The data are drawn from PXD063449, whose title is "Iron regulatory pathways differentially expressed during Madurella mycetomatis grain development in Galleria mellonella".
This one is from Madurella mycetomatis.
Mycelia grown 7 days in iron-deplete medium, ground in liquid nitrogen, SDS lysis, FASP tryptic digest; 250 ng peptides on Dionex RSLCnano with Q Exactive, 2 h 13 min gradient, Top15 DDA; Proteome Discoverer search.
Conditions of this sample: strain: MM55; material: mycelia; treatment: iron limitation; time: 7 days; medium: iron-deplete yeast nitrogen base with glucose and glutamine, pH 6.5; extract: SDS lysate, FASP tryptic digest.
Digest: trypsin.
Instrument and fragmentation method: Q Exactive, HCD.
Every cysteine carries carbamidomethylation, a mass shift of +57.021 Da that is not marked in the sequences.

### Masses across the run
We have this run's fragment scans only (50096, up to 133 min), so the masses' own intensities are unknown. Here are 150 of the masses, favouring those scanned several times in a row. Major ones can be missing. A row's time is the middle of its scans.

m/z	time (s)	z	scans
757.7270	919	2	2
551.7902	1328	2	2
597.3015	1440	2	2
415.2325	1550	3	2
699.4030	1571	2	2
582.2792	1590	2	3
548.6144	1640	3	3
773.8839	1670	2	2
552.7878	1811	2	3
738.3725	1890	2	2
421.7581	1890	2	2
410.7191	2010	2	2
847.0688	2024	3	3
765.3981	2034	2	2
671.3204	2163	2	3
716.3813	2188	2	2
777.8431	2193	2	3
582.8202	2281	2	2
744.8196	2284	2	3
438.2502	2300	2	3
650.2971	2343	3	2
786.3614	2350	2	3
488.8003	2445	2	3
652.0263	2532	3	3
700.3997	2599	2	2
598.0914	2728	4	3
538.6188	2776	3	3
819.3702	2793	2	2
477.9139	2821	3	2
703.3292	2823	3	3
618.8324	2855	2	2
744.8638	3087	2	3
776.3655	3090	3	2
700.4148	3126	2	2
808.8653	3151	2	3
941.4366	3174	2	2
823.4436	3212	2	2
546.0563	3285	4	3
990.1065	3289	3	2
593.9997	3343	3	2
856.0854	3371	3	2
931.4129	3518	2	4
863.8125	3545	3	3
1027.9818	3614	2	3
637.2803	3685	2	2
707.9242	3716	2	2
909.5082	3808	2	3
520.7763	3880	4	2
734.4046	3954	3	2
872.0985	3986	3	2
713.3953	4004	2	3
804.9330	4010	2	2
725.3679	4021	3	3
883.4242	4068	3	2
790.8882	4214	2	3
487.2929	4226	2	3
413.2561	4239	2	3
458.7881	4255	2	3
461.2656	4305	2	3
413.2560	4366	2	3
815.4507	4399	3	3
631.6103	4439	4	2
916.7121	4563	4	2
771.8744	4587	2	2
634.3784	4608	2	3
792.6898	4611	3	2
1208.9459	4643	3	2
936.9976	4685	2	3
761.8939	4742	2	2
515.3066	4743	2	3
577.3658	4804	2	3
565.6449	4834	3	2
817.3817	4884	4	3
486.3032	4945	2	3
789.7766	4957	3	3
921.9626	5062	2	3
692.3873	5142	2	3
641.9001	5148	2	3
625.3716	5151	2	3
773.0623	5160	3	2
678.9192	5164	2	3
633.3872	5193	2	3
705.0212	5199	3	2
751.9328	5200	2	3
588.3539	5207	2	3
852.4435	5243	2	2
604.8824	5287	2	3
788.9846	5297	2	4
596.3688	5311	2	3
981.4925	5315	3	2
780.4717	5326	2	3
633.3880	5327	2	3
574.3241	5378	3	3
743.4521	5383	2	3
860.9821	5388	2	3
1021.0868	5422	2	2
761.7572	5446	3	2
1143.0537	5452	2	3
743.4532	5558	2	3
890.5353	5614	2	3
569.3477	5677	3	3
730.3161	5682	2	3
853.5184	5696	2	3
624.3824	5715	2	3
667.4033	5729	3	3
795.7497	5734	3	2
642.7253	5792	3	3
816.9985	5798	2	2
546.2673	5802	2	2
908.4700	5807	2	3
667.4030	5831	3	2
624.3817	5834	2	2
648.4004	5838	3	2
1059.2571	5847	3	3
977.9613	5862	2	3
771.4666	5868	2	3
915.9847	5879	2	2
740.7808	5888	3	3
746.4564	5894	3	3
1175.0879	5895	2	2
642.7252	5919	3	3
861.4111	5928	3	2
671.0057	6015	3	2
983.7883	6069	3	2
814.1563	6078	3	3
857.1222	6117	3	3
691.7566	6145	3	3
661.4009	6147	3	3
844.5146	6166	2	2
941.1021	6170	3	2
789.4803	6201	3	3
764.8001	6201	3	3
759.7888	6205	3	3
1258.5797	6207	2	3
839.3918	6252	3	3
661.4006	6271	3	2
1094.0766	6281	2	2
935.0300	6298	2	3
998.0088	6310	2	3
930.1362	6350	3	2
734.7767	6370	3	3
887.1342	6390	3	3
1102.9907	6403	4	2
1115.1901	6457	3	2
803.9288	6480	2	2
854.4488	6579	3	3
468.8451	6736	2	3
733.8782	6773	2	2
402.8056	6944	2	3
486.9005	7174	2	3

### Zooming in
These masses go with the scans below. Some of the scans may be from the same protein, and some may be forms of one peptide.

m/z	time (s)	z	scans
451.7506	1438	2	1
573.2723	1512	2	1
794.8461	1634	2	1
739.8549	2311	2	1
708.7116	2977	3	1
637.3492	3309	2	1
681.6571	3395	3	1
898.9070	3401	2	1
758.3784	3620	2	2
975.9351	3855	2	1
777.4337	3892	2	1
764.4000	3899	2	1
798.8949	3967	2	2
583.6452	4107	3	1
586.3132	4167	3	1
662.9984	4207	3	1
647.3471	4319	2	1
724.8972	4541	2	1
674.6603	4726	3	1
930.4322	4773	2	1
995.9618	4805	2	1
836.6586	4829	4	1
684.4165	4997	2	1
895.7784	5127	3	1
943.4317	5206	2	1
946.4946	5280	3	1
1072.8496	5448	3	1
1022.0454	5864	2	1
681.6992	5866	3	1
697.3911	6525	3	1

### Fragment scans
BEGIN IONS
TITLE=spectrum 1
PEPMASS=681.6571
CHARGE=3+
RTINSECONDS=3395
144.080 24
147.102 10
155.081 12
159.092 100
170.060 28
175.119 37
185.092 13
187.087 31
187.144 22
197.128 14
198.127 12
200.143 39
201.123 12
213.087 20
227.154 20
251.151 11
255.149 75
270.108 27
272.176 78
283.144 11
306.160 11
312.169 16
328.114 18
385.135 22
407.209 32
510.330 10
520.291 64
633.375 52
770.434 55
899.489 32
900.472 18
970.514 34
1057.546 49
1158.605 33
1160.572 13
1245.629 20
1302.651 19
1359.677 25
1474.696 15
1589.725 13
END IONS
Matches:
#1 WLGPDDGGSTSAEHLLTMR: 0.99
Protein: Isotrichodermin C-15 hydroxylase (MMYC01_203807, A0A175W837)
Fragment annotation: internal-GP at 155.08; imm(W) at 159.09; y1 at 175.12; internal-PD-28 at 185.09; internal-PD at 213.09; internal-HL at 251.15; internal-GPD at 270.11; a2 at 272.18; y2 at 306.16; internal-PDD at 328.11; internal-GPDD at 385.14; y3 at 407.21; y4 at 520.29; y5 at 633.38; y6 at 770.43; y8 at 970.51; y9 at 1057.55; y10 at 1158.61; y11 at 1245.63; y12 at 1302.65; y13 at 1359.68; y14 at 1474.70; y15 at 1589.73

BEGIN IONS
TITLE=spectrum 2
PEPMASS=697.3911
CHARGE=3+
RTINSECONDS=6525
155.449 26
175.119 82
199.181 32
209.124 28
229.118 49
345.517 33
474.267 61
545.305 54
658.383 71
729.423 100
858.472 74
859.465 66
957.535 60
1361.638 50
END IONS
Matches:
#1 IGIGSGSTVVYVVEAIAALDR: 0.90
Protein: Ribose-5-phosphate isomerase (MMYC01_205632, A0A175W6Y1)
Fragment annotation: y1 at 175.12; internal-VE at 229.12; y4 at 474.27; y5 at 545.31; y6 at 658.38; y7 at 729.42; y8 at 858.47; y9 at 957.54

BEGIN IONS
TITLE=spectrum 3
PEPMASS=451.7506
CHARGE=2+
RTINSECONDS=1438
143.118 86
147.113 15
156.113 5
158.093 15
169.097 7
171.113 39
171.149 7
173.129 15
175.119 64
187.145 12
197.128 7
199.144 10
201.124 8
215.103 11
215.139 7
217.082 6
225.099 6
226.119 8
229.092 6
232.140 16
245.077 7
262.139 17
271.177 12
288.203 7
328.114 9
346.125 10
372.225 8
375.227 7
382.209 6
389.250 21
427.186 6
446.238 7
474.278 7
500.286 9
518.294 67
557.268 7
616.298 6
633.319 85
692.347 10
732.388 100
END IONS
Matches:
#1 AVVDETLR: 0.99
Protein: Isotrichodermin C-15 hydroxylase (MMYC01_203807, A0A175W837)
Fragment annotation: a2 at 143.12; y1-17 at 158.09; b2 at 171.11; internal-VV-28 at 171.15; y1 at 175.12; internal-TL-28 at 187.15; internal-TL-18 at 197.13; internal-VV at 199.14; internal-VD at 215.10; internal-TL at 215.14; internal-DE-28 at 217.08; internal-DE at 245.08; y2-17 at 271.18; y2 at 288.20; internal-DET-18 at 328.11; internal-DET at 346.13; y3-17 at 372.23; y3 at 389.25; y4-18 at 500.29; y4 at 518.29; y5-17 at 616.30; y5 at 633.32; y6 at 732.39

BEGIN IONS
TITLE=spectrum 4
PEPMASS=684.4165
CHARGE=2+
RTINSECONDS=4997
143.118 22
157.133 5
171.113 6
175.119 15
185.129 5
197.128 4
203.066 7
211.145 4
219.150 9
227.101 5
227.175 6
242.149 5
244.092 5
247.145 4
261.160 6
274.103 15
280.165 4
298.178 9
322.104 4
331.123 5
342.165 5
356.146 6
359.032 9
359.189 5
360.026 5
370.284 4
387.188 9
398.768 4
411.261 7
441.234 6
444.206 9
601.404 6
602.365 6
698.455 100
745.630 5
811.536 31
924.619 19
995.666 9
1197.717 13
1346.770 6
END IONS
Matches:
#1 GISDALLPSLLIR: 0.99
Protein: Protein polybromo-1 (MMYC01_204137, A0A175W9G8)
Fragment annotation: a2 at 143.12; internal-AL-28 at 157.13; b2 at 171.11; y1 at 175.12; internal-AL at 185.13; internal-SD at 203.07; internal-LP at 211.15; internal-LL at 227.18; internal-SDA at 274.10; internal-LPS-18 at 280.17; internal-LPS at 298.18; internal-ISDA at 387.19; internal-LLPS at 411.26; b5 at 444.21; y5 at 601.40; y6 at 698.46; y7 at 811.54; y8 at 924.62; y9 at 995.67; y11 at 1197.72

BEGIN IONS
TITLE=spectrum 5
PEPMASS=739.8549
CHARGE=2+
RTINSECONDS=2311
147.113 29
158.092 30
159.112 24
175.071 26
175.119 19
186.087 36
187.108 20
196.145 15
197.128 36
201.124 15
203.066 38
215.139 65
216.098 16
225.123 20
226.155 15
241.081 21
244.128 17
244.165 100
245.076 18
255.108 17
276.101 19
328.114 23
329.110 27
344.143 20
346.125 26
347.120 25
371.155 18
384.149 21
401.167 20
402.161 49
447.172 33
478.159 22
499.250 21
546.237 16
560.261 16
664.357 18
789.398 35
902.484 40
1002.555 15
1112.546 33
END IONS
Matches:
#1 SDSGMVITTDEVPK: 0.99
Protein: 2'-phosphotransferase (MMYC01_200604, A0A175W8X9)
Fragment annotation: y1 at 147.11; a2 at 175.07; b2 at 203.07; y2-18 at 226.16; y2 at 244.17; internal-SGM at 276.10; internal-TDE-18 at 328.11; b4-18 at 329.11; internal-DEV at 344.14; internal-TDE at 346.13; b4 at 347.12; internal-TTDE at 447.17; b5 at 478.16; y7 at 789.40; y8 at 902.48

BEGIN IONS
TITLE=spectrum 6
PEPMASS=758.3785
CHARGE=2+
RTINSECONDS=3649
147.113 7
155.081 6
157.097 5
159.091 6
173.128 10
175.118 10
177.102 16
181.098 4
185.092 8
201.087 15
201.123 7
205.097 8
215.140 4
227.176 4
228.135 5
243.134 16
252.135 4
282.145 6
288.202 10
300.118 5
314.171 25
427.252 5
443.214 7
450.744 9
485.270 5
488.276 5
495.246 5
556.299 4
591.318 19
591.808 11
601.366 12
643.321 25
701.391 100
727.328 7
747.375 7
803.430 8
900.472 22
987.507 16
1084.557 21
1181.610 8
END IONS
Matches:
#1 GFEPPSPSDLAELR with an M+1 precursor: 0.99
Protein: Isovaleryl-CoA dehydrogenase, mitochondrial (MMYC01_202088, A0A175WB03)
Fragment annotation: y1 at 175.12; a2 at 177.10; b2 at 205.10; internal-PPS at 282.15; y2 at 288.20; internal-PSD at 300.12; internal-LAE at 314.17; internal-LAEL at 427.25; y8^2 at 450.74; y4 at 488.28; y11^2 at 591.32; y5 at 601.37; y7 at 803.43; y8 at 900.47; y9 at 987.51; y10 at 1084.56; y11 at 1181.61

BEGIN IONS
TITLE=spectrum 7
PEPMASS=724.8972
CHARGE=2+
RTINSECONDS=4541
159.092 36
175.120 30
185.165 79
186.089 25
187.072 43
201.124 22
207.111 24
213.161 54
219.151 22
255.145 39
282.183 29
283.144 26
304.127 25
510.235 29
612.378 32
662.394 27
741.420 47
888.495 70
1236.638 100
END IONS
Matches:
#1 LVANYFENLLPR: 0.90
Protein: Protein polybromo-1 (MMYC01_204137, A0A175W9G8)
Fragment annotation: y1 at 175.12; a2 at 185.17; internal-AN at 186.09; b2 at 213.16; y2-17 at 255.15; y5 at 612.38; y6 at 741.42; y7 at 888.50; y10 at 1236.64

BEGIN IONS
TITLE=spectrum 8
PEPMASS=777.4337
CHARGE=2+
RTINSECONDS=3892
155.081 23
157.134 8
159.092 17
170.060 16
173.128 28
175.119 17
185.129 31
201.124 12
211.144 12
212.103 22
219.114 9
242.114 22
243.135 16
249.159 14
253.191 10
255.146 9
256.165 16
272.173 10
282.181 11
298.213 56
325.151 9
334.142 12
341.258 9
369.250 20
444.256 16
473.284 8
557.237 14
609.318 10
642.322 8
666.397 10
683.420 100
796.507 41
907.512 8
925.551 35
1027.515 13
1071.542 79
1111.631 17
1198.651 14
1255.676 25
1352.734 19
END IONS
Matches:
#1 LALAIPNLTSDATPR with an M+1 precursor: 0.90
Protein: serine--tRNA ligase (MMYC01_202031, A0A175WEZ6)
Fragment annotation: a2 at 157.13; y1 at 175.12; b2 at 185.13; y2-17 at 255.15; internal-ALA at 256.17; y2 at 272.17; internal-AIP at 282.18; b3 at 298.21; b4 at 369.25; y4 at 444.26; y10 at 1071.54; y12 at 1255.68

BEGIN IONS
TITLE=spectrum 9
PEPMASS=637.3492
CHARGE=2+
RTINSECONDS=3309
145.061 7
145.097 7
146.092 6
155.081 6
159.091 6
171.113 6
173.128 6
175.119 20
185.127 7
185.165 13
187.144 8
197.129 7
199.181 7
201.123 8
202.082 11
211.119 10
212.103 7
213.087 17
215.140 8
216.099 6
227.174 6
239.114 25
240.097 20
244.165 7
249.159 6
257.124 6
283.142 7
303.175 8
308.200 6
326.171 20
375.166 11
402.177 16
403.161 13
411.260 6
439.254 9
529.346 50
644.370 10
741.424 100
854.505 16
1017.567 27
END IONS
Matches:
#1 QQYLPDLIAGR: 0.99
Protein: Isovaleryl-CoA dehydrogenase, mitochondrial (MMYC01_202088, A0A175WB03)
Fragment annotation: y1 at 175.12; internal-IA at 185.13; internal-LI-28 at 199.18; internal-PD at 213.09; internal-LI at 227.17; b2-18 at 239.11; b2-17 at 240.10; b2 at 257.12; y3 at 303.18; internal-LPD at 326.17; b3-18 at 402.18; b3-17 at 403.16; internal-LPDL at 439.25; y5 at 529.35; y6 at 644.37; y7 at 741.42; y8 at 854.51; y9 at 1017.57

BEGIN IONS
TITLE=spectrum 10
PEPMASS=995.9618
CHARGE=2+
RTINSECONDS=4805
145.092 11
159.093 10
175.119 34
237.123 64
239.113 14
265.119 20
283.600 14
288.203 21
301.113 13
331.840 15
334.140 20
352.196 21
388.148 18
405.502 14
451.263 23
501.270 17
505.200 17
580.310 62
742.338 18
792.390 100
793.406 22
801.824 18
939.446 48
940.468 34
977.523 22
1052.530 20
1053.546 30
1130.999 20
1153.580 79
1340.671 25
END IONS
Matches:
#1 TYSADNWTLFPDEYLR: 0.99
Protein: Uncharacterized protein (MMYC01_200850, A0A175WGQ8)
Fragment annotation: imm(W) at 159.09; y1 at 175.12; a2 at 237.12; b2 at 265.12; y2 at 288.20; internal-ADN at 301.11; b3-18 at 334.14; internal-SADN at 388.15; y3 at 451.26; y4 at 580.31; y6 at 792.39; y7 at 939.45; y8 at 1052.53; y9 at 1153.58

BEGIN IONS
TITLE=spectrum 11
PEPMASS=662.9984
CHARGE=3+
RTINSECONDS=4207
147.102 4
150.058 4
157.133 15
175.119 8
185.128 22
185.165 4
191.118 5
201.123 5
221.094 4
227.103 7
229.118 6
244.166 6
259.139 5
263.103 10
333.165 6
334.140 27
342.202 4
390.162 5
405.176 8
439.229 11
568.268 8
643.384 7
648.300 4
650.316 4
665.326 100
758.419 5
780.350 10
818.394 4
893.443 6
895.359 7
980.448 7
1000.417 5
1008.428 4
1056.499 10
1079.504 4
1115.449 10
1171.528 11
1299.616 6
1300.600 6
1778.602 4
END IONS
Matches:
#1 LAAFDAVKDYLDPEYTR: 0.99
Protein: Ribose-5-phosphate isomerase (MMYC01_205632, A0A175W6Y1)
Fragment annotation: a2 at 157.13; y1 at 175.12; b2 at 185.13; internal-LD-28 at 201.12; internal-PE at 227.10; internal-LD at 229.12; y2-17 at 259.14; internal-FD at 263.10; y5^2 at 333.17; internal-AFD at 334.14; internal-AAFD at 405.18; y3 at 439.23; y4 at 568.27; y5-17 at 648.30; y10^2 at 650.32; y5 at 665.33; y6 at 780.35; y7 at 893.44; y8 at 1056.50; y9 at 1171.53; y10 at 1299.62

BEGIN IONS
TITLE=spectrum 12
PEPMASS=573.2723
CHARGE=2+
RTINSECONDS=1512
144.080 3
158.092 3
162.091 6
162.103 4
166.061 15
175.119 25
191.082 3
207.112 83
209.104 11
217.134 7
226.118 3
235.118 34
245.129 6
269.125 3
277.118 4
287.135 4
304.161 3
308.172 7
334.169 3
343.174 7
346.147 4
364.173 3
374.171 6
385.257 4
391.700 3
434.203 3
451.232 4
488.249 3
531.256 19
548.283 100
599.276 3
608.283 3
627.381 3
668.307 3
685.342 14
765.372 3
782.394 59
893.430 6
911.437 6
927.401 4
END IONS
Matches:
#1 SFEPHPFER: 0.99
Protein: Uncharacterized protein (MMYC01_202244, A0A175WCD0)
Fragment annotation: y1-17 at 158.09; y1 at 175.12; a2 at 207.11; internal-PF-28 at 217.13; internal-PH at 235.12; internal-PF at 245.13; internal-FE at 277.12; y2-17 at 287.14; y2 at 304.16; y5-18^2 at 334.17; y5^2 at 343.17; internal-FEP at 374.17; y6^2 at 391.70; y3-17 at 434.20; y3 at 451.23; y4-17 at 531.26; y4 at 548.28; internal-PHPFE at 608.28; y5 at 685.34; y6-17 at 765.37; y6 at 782.39; y7-18 at 893.43; y7 at 911.44

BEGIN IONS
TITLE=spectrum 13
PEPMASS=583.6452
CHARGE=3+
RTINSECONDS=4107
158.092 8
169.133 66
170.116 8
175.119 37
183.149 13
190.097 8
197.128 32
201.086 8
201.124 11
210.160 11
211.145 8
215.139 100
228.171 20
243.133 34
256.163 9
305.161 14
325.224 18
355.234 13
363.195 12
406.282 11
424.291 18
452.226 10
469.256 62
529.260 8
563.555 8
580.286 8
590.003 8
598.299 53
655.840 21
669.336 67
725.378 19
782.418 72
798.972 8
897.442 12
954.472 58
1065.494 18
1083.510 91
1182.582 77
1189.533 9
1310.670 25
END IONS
Matches:
#1 LEPVKVEGDLAEFFR: 0.99
Protein: Uncharacterized protein (MMYC01_200850, A0A175WGQ8)
Fragment annotation: y1-17 at 158.09; internal-PV-28 at 169.13; y1 at 175.12; internal-PV at 197.13; internal-AE at 201.09; a2 at 215.14; internal-VK at 228.17; b2 at 243.13; y2-17 at 305.16; internal-PVK at 325.22; internal-PVKV at 424.29; y3-17 at 452.23; y3 at 469.26; y4-18 at 580.29; y4 at 598.30; y11^2 at 655.84; y5 at 669.34; y6 at 782.42; y7 at 897.44; y8 at 954.47; y9-18 at 1065.49; y9 at 1083.51; y10 at 1182.58; y11 at 1310.67

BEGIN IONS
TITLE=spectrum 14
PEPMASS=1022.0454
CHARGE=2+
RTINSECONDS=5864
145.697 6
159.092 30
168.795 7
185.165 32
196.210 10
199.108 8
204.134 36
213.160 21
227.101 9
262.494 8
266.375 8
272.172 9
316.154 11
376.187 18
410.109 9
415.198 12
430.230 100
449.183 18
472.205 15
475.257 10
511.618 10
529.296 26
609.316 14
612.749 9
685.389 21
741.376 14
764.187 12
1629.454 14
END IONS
Matches:
#1 VIFDWIDQDLIGVVPEGK: 0.90
Protein: Membrane protein PTM1 (MMYC01_204298, A0A175W7P1)
Fragment annotation: imm(W) at 159.09; a2 at 185.17; internal-PE-28 at 199.11; y2 at 204.13; b2 at 213.16; internal-PE at 227.10; y3-17 at 316.15; internal-IFD at 376.19; internal-DWI at 415.20; y4 at 430.23; internal-FDW at 449.18; internal-IDQD at 472.21; b4 at 475.26; y5 at 529.30; y7 at 685.39

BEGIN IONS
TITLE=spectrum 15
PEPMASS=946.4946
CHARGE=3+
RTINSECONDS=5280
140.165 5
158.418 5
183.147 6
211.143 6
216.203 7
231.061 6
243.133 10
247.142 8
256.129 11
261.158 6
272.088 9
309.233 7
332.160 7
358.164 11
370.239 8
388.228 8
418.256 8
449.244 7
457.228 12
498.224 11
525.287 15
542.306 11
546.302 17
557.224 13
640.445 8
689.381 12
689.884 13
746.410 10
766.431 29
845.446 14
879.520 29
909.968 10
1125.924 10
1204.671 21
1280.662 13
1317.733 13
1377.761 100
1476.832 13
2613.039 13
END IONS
Matches:
#1 GSNTGELVLEDVFVPSSNILGALHGGVR: 0.60
Protein: Isovaleryl-CoA dehydrogenase, mitochondrial (MMYC01_202088, A0A175WB03), if the peptide is right
Fragment annotation: y4 at 388.23; internal-VLED at 457.23; y5 at 525.29; y14^2 at 689.38; y14^2+i at 689.88; y8 at 766.43; y9 at 879.52; y14 at 1377.76; y15 at 1476.83

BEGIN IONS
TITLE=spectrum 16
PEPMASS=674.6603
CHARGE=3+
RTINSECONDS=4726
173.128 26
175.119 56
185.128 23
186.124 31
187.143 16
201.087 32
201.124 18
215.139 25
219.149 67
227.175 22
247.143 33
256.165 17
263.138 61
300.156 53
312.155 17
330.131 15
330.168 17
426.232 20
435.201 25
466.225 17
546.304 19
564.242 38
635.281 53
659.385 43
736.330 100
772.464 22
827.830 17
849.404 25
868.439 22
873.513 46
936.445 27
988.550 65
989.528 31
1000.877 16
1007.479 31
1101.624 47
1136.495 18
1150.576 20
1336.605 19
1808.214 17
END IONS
Matches:
#1 AALTSIEEAEASLTAEMER: 0.99
Protein: serine--tRNA ligase (MMYC01_202031, A0A175WEZ6)
Fragment annotation: y1 at 175.12; b3 at 256.17; internal-SIE-18 at 312.16; internal-EEA at 330.13; internal-SIE at 330.17; b5-18 at 426.23; y3 at 435.20; y4 at 564.24; y5 at 635.28; y6 at 736.33; y7 at 849.40; b9-18 at 868.44; y8 at 936.45; y9 at 1007.48; y12 at 1336.61
Likely also present: FVIDTLINGLSR (2+), giving b2 at 247.14; y6 at 659.39; y7 at 772.46; y8 at 873.51; y10 at 1101.62

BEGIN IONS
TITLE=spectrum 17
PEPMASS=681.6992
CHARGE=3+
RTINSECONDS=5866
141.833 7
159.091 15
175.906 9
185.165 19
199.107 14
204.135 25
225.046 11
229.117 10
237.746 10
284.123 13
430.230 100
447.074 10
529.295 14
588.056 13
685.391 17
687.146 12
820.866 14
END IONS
Same neutral mass as scan 14, in a different charge state and at about the same time. Shared peaks include that scan's y2, y4, y5 and y7.
Matches:
#1 VIFDWIDQDLIGVVPEGK: 0.60
Protein: Membrane protein PTM1 (MMYC01_204298, A0A175W7P1), if the peptide is right
Fragment annotation: imm(W) at 159.09; a2 at 185.17; y2 at 204.14; internal-ID at 229.12; internal-PEG at 284.12; y4 at 430.23; y5 at 529.30; y7 at 685.39

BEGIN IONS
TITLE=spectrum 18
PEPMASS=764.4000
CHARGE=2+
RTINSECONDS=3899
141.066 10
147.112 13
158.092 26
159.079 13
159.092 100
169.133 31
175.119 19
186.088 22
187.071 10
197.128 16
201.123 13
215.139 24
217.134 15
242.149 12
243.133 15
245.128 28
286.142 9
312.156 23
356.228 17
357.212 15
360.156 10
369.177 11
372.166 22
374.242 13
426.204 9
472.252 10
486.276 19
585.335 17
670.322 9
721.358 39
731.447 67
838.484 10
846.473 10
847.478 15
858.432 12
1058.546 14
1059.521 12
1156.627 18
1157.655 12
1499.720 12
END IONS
Matches:
#1 NAWGGPVDPFIQVK: 0.90
Protein: Membrane protein PTM1 (MMYC01_204298, A0A175W7P1)
Fragment annotation: y1 at 147.11; a2 at 158.09; imm(W) at 159.09; b2 at 186.09; internal-PVD at 312.16; y3-18 at 356.23; y3-17 at 357.21; internal-DPF at 360.16; internal-GPVD at 369.18; b3 at 372.17; y3 at 374.24; y6 at 731.45; y7 at 846.47; y11 at 1156.63

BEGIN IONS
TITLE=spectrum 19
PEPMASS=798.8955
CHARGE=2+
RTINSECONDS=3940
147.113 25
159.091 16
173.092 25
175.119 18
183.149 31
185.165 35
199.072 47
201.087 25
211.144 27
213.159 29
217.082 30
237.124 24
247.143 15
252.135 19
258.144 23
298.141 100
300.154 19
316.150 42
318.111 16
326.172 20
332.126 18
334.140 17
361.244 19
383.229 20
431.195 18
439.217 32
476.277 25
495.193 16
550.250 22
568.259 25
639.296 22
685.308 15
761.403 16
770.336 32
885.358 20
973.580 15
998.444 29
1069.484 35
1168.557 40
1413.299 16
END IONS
Matches:
#1 ESVIVALDMAEYEK: 0.99
Protein: Deoxyhypusine hydroxylase (LIA1, A0A175W9K6)
Fragment annotation: y1 at 147.11; internal-AE-28 at 173.09; internal-VI-28 at 185.17; b2-18 at 199.07; internal-AE at 201.09; internal-VI at 213.16; b2 at 217.08; y2-18 at 258.14; b3-18 at 298.14; internal-ALD at 300.15; b3 at 316.15; internal-DMA at 318.11; internal-MAE at 332.13; internal-ALDM at 431.20; y3 at 439.22; internal-MAEY at 495.19; y4-18 at 550.25; y4 at 568.26; y5 at 639.30; y6 at 770.34; y7 at 885.36; y8 at 998.44; y9 at 1069.48; y10 at 1168.56

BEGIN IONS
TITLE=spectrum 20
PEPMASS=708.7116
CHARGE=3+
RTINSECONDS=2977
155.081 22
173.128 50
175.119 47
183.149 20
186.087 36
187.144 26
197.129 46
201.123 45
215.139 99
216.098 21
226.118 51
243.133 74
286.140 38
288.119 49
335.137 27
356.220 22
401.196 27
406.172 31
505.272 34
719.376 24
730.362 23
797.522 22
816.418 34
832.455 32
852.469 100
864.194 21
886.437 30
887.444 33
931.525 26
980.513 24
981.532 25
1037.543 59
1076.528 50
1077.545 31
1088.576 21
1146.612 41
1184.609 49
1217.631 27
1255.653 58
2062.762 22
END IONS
Matches:
#1 LTADVAGQLAFGQPLHTQTR: 0.90
Protein: Isotrichodermin C-15 hydroxylase (MMYC01_203807, A0A175W837)
Fragment annotation: y1 at 175.12; a2 at 187.14; b2-18 at 197.13; b2 at 215.14; internal-ADV at 286.14; internal-TAD at 288.12; b4 at 401.20; y4 at 505.27; y7 at 852.47; y8 at 980.51; y9 at 1037.54; y10 at 1184.61; y11 at 1255.65

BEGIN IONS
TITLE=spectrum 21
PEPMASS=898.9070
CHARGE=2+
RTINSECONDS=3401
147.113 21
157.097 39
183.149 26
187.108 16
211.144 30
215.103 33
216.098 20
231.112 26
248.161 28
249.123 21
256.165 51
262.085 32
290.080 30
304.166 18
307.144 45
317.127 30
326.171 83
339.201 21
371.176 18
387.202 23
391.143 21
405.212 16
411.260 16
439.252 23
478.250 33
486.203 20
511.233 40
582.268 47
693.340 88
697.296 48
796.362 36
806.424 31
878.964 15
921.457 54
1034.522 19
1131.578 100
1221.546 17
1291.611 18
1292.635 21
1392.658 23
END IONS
Matches:
#1 VGICEQQWVDAGFCK: 0.99
Protein: Membrane protein PTM1 (MMYC01_204298, A0A175W7P1)
Fragment annotation: y1 at 147.11; b2 at 157.10; y2 at 307.14; y4 at 511.23; y5 at 582.27; y6 at 697.30; y7 at 796.36; y10-17 at 1221.55
Likely also present: VGVFTCPIDISQTETK (2+), giving y2 at 248.16; b3 at 256.17; y4 at 478.25; y6 at 693.34; y7 at 806.42; y8 at 921.46; y11 at 1291.61; y12 at 1392.66

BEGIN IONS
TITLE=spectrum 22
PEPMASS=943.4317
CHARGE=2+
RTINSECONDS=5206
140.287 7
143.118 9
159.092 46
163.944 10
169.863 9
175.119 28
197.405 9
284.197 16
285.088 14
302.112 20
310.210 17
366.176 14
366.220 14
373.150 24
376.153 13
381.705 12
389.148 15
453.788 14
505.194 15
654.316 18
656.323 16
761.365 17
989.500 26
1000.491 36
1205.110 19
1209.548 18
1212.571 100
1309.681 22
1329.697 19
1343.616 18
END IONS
Matches:
#1 AVWDAMPDYEYLWAR: 0.85
Protein: Uncharacterized protein (MMYC01_200850, A0A175WGQ8)
Fragment annotation: a2 at 143.12; imm(W) at 159.09; y1 at 175.12; internal-WDA at 373.15; internal-PDY at 376.15; internal-PDYE at 505.19; y7 at 1000.49; y9 at 1212.57; y10 at 1343.62

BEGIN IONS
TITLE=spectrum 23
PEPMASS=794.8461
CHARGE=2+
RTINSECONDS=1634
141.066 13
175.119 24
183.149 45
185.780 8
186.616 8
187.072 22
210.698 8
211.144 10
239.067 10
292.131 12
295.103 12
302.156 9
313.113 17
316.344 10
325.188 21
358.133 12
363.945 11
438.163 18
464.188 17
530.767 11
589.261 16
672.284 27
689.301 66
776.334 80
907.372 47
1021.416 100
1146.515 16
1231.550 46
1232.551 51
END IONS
Matches:
#1 ADGNPINMSPQCER: 0.99
Protein: Isotrichodermin C-15 hydroxylase (MMYC01_203807, A0A175W837)
Fragment annotation: y1 at 175.12; internal-PI-28 at 183.15; b2 at 187.07; internal-PI at 211.14; internal-NPI at 325.19; b4 at 358.13; b5-17 at 438.16; y3 at 464.19; y5 at 689.30; y6 at 776.33; y7 at 907.37; y8 at 1021.42; y10 at 1231.55; y10+i at 1232.55

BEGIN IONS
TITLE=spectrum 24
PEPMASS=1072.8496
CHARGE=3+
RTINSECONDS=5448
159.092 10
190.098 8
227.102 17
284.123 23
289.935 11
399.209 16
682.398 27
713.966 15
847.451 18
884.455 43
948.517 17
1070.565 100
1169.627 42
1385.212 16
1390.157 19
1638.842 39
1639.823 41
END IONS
Matches:
#1 IGVEEGDDGEYLLADPEGWVSVSDVLAHSR with an M+2 precursor: 0.60
Protein: 2'-phosphotransferase (MMYC01_200604, A0A175W8X9), if the peptide is right
Fragment annotation: imm(W) at 159.09; internal-PE at 227.10; internal-ADP at 284.12; y3 at 399.21; y6 at 682.40; y8 at 884.46; y10 at 1070.57; y11 at 1169.63; y15 at 1638.84

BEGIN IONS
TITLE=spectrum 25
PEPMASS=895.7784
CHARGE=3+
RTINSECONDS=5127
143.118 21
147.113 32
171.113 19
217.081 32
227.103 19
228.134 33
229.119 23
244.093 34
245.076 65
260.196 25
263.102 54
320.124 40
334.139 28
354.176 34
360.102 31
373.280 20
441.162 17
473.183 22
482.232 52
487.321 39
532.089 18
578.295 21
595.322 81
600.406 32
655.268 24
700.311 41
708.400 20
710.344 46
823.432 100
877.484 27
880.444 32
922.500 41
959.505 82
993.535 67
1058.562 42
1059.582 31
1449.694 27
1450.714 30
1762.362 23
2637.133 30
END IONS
Matches:
#1 LPAGQQLDVAFDGADEVDDELNLIK: 0.99
Protein: Ribose-5-phosphate isomerase (MMYC01_205632, A0A175W6Y1)
Fragment annotation: internal-VA-28 at 143.12; y1 at 147.11; internal-VA at 171.11; internal-DE-28 at 217.08; internal-LN at 228.13; internal-LD at 229.12; internal-DGA at 244.09; internal-DE at 245.08; y2 at 260.20; internal-FD at 263.10; internal-FDG at 320.12; internal-AFD at 334.14; internal-PAGQ at 354.18; internal-DDE at 360.10; y3 at 373.28; internal-DDEL at 473.18; internal-PAGQQ at 482.23; y4 at 487.32; b6-17 at 578.30; b6 at 595.32; y5 at 600.41; b7 at 708.40; b8 at 823.43; b9 at 922.50; y8 at 959.51; b10 at 993.54; y9 at 1058.56

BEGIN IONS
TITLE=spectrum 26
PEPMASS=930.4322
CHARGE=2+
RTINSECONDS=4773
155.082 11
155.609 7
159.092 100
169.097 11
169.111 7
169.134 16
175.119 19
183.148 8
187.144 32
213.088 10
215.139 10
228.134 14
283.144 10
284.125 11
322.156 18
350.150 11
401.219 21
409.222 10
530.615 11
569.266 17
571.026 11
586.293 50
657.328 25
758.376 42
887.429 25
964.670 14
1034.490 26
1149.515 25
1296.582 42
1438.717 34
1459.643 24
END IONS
Matches:
#1 TLWYFDFETAPGEAGR: 0.99
Protein: Isotrichodermin C-15 hydroxylase (MMYC01_203807, A0A175W837)
Fragment annotation: internal-PG at 155.08; imm(W) at 159.09; internal-AP at 169.10; y1 at 175.12; a2 at 187.14; b2 at 215.14; internal-PGE at 284.13; internal-WY-28 at 322.16; internal-WY at 350.15; b3 at 401.22; y6-17 at 569.27; y6 at 586.29; y7 at 657.33; y8 at 758.38; y9 at 887.43; y10 at 1034.49; y11 at 1149.52; y12 at 1296.58; y13 at 1459.64

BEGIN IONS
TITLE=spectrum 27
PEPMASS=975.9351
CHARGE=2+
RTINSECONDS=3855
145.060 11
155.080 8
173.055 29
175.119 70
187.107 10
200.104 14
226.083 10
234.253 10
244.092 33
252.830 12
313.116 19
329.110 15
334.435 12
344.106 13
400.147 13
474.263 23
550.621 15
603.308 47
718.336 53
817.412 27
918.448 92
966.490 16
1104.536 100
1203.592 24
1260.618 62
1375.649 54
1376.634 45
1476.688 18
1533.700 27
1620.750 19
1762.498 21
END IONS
Matches:
#1 DGASSGTN[+0.9840]GVWTVDELADR: 0.99
Protein: Ribose-5-phosphate isomerase (MMYC01_205632, A0A175W6Y1)
Fragment annotation: a2 at 145.06; b2 at 173.06; y1 at 175.12; b3-18 at 226.08; b3 at 244.09; b4-18 at 313.12; b5-18 at 400.15; y4 at 474.26; y5 at 603.31; y6 at 718.34; y7 at 817.41; y8 at 918.45; y9 at 1104.54; y10 at 1203.59; y11 at 1260.62; y12 at 1375.65; y13 at 1476.69; y14 at 1533.70; y15 at 1620.75

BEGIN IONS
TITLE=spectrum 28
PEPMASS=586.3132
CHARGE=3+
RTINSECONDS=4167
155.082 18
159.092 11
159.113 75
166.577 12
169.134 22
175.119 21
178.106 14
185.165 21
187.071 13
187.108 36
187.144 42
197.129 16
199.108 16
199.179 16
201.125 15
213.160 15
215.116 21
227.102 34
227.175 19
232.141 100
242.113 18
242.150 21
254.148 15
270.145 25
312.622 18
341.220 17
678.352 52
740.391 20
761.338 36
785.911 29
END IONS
Matches:
#1 SVTIPEVLRPWMDGR with an M+1 precursor: 0.90
Protein: serine--tRNA ligase (MMYC01_202031, A0A175WEZ6)
Fragment annotation: imm(W) at 159.09; a2 at 159.11; y1 at 175.12; internal-VL-28 at 185.17; b2 at 187.11; internal-PE-28 at 199.11; internal-VT at 201.13; internal-VL at 213.16; y2-17 at 215.12; internal-PE at 227.10; y2 at 232.14; b3-18 at 270.15; y11^2 at 678.35; y6 at 761.34

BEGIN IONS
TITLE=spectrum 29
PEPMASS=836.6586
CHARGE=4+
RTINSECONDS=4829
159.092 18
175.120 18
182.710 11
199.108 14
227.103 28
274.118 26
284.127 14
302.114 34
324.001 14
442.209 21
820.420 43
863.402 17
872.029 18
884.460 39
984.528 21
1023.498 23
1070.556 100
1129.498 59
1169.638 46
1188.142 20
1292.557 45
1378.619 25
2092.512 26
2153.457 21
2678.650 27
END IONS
Matches:
#1 KIGVEEGDDGEYLLADPEGWVSVSDVLAHSR with an M+1 precursor: 0.60
Protein: 2'-phosphotransferase (MMYC01_200604, A0A175W8X9), if the peptide is right
Fragment annotation: imm(W) at 159.09; y1 at 175.12; internal-PE-28 at 199.11; internal-PE at 227.10; y8 at 884.46; y10 at 1070.56; b11 at 1129.50; y11 at 1169.64; b12 at 1292.56

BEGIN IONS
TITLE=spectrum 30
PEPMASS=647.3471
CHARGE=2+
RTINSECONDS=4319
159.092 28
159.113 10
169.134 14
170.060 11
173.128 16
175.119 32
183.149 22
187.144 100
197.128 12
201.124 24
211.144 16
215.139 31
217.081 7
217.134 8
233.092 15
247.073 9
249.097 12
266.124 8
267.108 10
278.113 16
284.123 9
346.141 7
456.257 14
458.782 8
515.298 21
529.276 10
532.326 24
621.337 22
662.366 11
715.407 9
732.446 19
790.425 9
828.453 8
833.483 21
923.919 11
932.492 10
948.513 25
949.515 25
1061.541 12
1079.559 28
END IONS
Matches:
#1 TLMDTSLPLFR: 0.99
Protein: Deoxyhypusine hydroxylase (LIA1, A0A175W9K6)
Fragment annotation: internal-SL-28 at 173.13; y1 at 175.12; internal-LP-28 at 183.15; a2 at 187.14; b2-18 at 197.13; internal-SL at 201.12; internal-LP at 211.14; b2 at 215.14; internal-DT at 217.08; internal-MD at 247.07; y4-17 at 515.30; y4 at 532.33; y6-17 at 715.41; y6 at 732.45; y7 at 833.48; y8 at 948.51; y8+i at 949.52; y9-18 at 1061.54; y9 at 1079.56

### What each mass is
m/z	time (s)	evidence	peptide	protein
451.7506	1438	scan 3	AVVDETLR	Isotrichodermin C-15 hydroxylase (A0A175W837)
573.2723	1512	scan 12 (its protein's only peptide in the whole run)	SFEPHPFER	Uncharacterized protein (A0A175WCD0) (rests on one peptide)
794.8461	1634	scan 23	ADGNPINMSPQCER	Isotrichodermin C-15 hydroxylase (A0A175W837)
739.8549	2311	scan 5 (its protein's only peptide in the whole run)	SDSGMVITTDEVPK	2'-phosphotransferase (A0A175W8X9) (rests on one peptide)
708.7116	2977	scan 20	LTADVAGQLAFGQPLHTQTR	Isotrichodermin C-15 hydroxylase (A0A175W837)
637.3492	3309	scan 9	QQYLPDLIAGR	Isovaleryl-CoA dehydrogenase, mitochondrial (A0A175WB03)
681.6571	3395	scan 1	WLGPDDGGSTSAEHLLTMR	Isotrichodermin C-15 hydroxylase (A0A175W837)
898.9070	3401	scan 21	VGICEQQWVDAGFCK	Membrane protein PTM1 (A0A175W7P1)
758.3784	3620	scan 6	GFEPPSPSDLAELR with an M+1 precursor	Isovaleryl-CoA dehydrogenase, mitochondrial (A0A175WB03)
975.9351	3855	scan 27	DGASSGTN[+0.9840]GVWTVDELADR	Ribose-5-phosphate isomerase (A0A175W6Y1)
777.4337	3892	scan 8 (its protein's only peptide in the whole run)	LALAIPNLTSDATPR with an M+1 precursor	serine--tRNA ligase (A0A175WEZ6) (rests on one peptide)
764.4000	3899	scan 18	NAWGGPVDPFIQVK	Membrane protein PTM1 (A0A175W7P1)
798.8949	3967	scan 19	ESVIVALDMAEYEK	LIA1
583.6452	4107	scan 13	LEPVKVEGDLAEFFR	Uncharacterized protein (A0A175WGQ8)
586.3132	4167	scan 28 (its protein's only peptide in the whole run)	SVTIPEVLRPWMDGR with an M+1 precursor	serine--tRNA ligase (A0A175WEZ6) (rests on one peptide)
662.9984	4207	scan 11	LAAFDAVKDYLDPEYTR	Ribose-5-phosphate isomerase (A0A175W6Y1)
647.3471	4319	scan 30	TLMDTSLPLFR	LIA1
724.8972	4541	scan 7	LVANYFENLLPR	Protein polybromo-1 (A0A175W9G8)
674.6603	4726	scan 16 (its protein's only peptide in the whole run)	AALTSIEEAEASLTAEMER	serine--tRNA ligase (A0A175WEZ6) (rests on one peptide)
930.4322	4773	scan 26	TLWYFDFETAPGEAGR	Isotrichodermin C-15 hydroxylase (A0A175W837)
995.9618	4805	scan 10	TYSADNWTLFPDEYLR	Uncharacterized protein (A0A175WGQ8)
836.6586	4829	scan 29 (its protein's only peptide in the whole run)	KIGVEEGDDGEYLLADPEGWVSVSDVLAHSR with an M+1 precursor (uncertain)	2'-phosphotransferase (A0A175W8X9), if the peptide is right (rests on one peptide)
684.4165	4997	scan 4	GISDALLPSLLIR	Protein polybromo-1 (A0A175W9G8)
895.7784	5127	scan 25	LPAGQQLDVAFDGADEVDDELNLIK	Ribose-5-phosphate isomerase (A0A175W6Y1)
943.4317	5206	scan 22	AVWDAMPDYEYLWAR	Uncharacterized protein (A0A175WGQ8)
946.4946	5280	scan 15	GSNTGELVLEDVFVPSSNILGALHGGVR (uncertain)	Isovaleryl-CoA dehydrogenase, mitochondrial (A0A175WB03), if the peptide is right
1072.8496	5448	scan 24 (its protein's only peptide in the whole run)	IGVEEGDDGEYLLADPEGWVSVSDVLAHSR with an M+2 precursor (uncertain)	2'-phosphotransferase (A0A175W8X9), if the peptide is right (rests on one peptide)
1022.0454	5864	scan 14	VIFDWIDQDLIGVVPEGK	Membrane protein PTM1 (A0A175W7P1)
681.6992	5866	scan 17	VIFDWIDQDLIGVVPEGK (uncertain)	Membrane protein PTM1 (A0A175W7P1), if the peptide is right
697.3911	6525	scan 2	IGIGSGSTVVYVVEAIAALDR	Ribose-5-phosphate isomerase (A0A175W6Y1)

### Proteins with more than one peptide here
- Scans 1, 3, 20, 23 and 26: 5 peptides of Isotrichodermin C-15 hydroxylase (MMYC01_203807, A0A175W837). These scans cover residues 169-202, 347-354, 413-431 and 461-476 of its 526 residues.
- Scans 2, 11, 25 and 27: 4 peptides of Ribose-5-phosphate isomerase (MMYC01_205632, A0A175W6Y1). These scans cover residues 25-62, 94-118 and 216-234 of its 282 residues.
- Scans 4 and 7: 2 peptides of Protein polybromo-1 (MMYC01_204137, A0A175W9G8). These scans cover residues 67-78 and 560-572 of its 702 residues.
- Scans 6 and 9: 2 peptides of Isovaleryl-CoA dehydrogenase, mitochondrial (MMYC01_202088, A0A175WB03). These scans cover residues 65-78 and 174-184 of its 453 residues. Scan 15 may belong here too.
- Scans 8, 16 and 28: 3 peptides of serine--tRNA ligase (MMYC01_202031, A0A175WEZ6). These scans cover residues 172-205 and 515-529 of its 537 residues.
- Scans 10, 13 and 22: 3 peptides of Uncharacterized protein (MMYC01_200850, A0A175WGQ8). These scans cover residues 129-143, 155-170 and 338-352 of its 356 residues.
- Scans 14, 18 and 21: 3 peptides of Membrane protein PTM1 (MMYC01_204298, A0A175W7P1). These scans cover residues 42-55, 72-89 and 93-107 of its 547 residues. Scan 17 may belong here too.
- Scans 19 and 30: 2 peptides of Deoxyhypusine hydroxylase (LIA1, A0A175W9K6). These scans cover residues 766-776 and 881-894 of its 910 residues.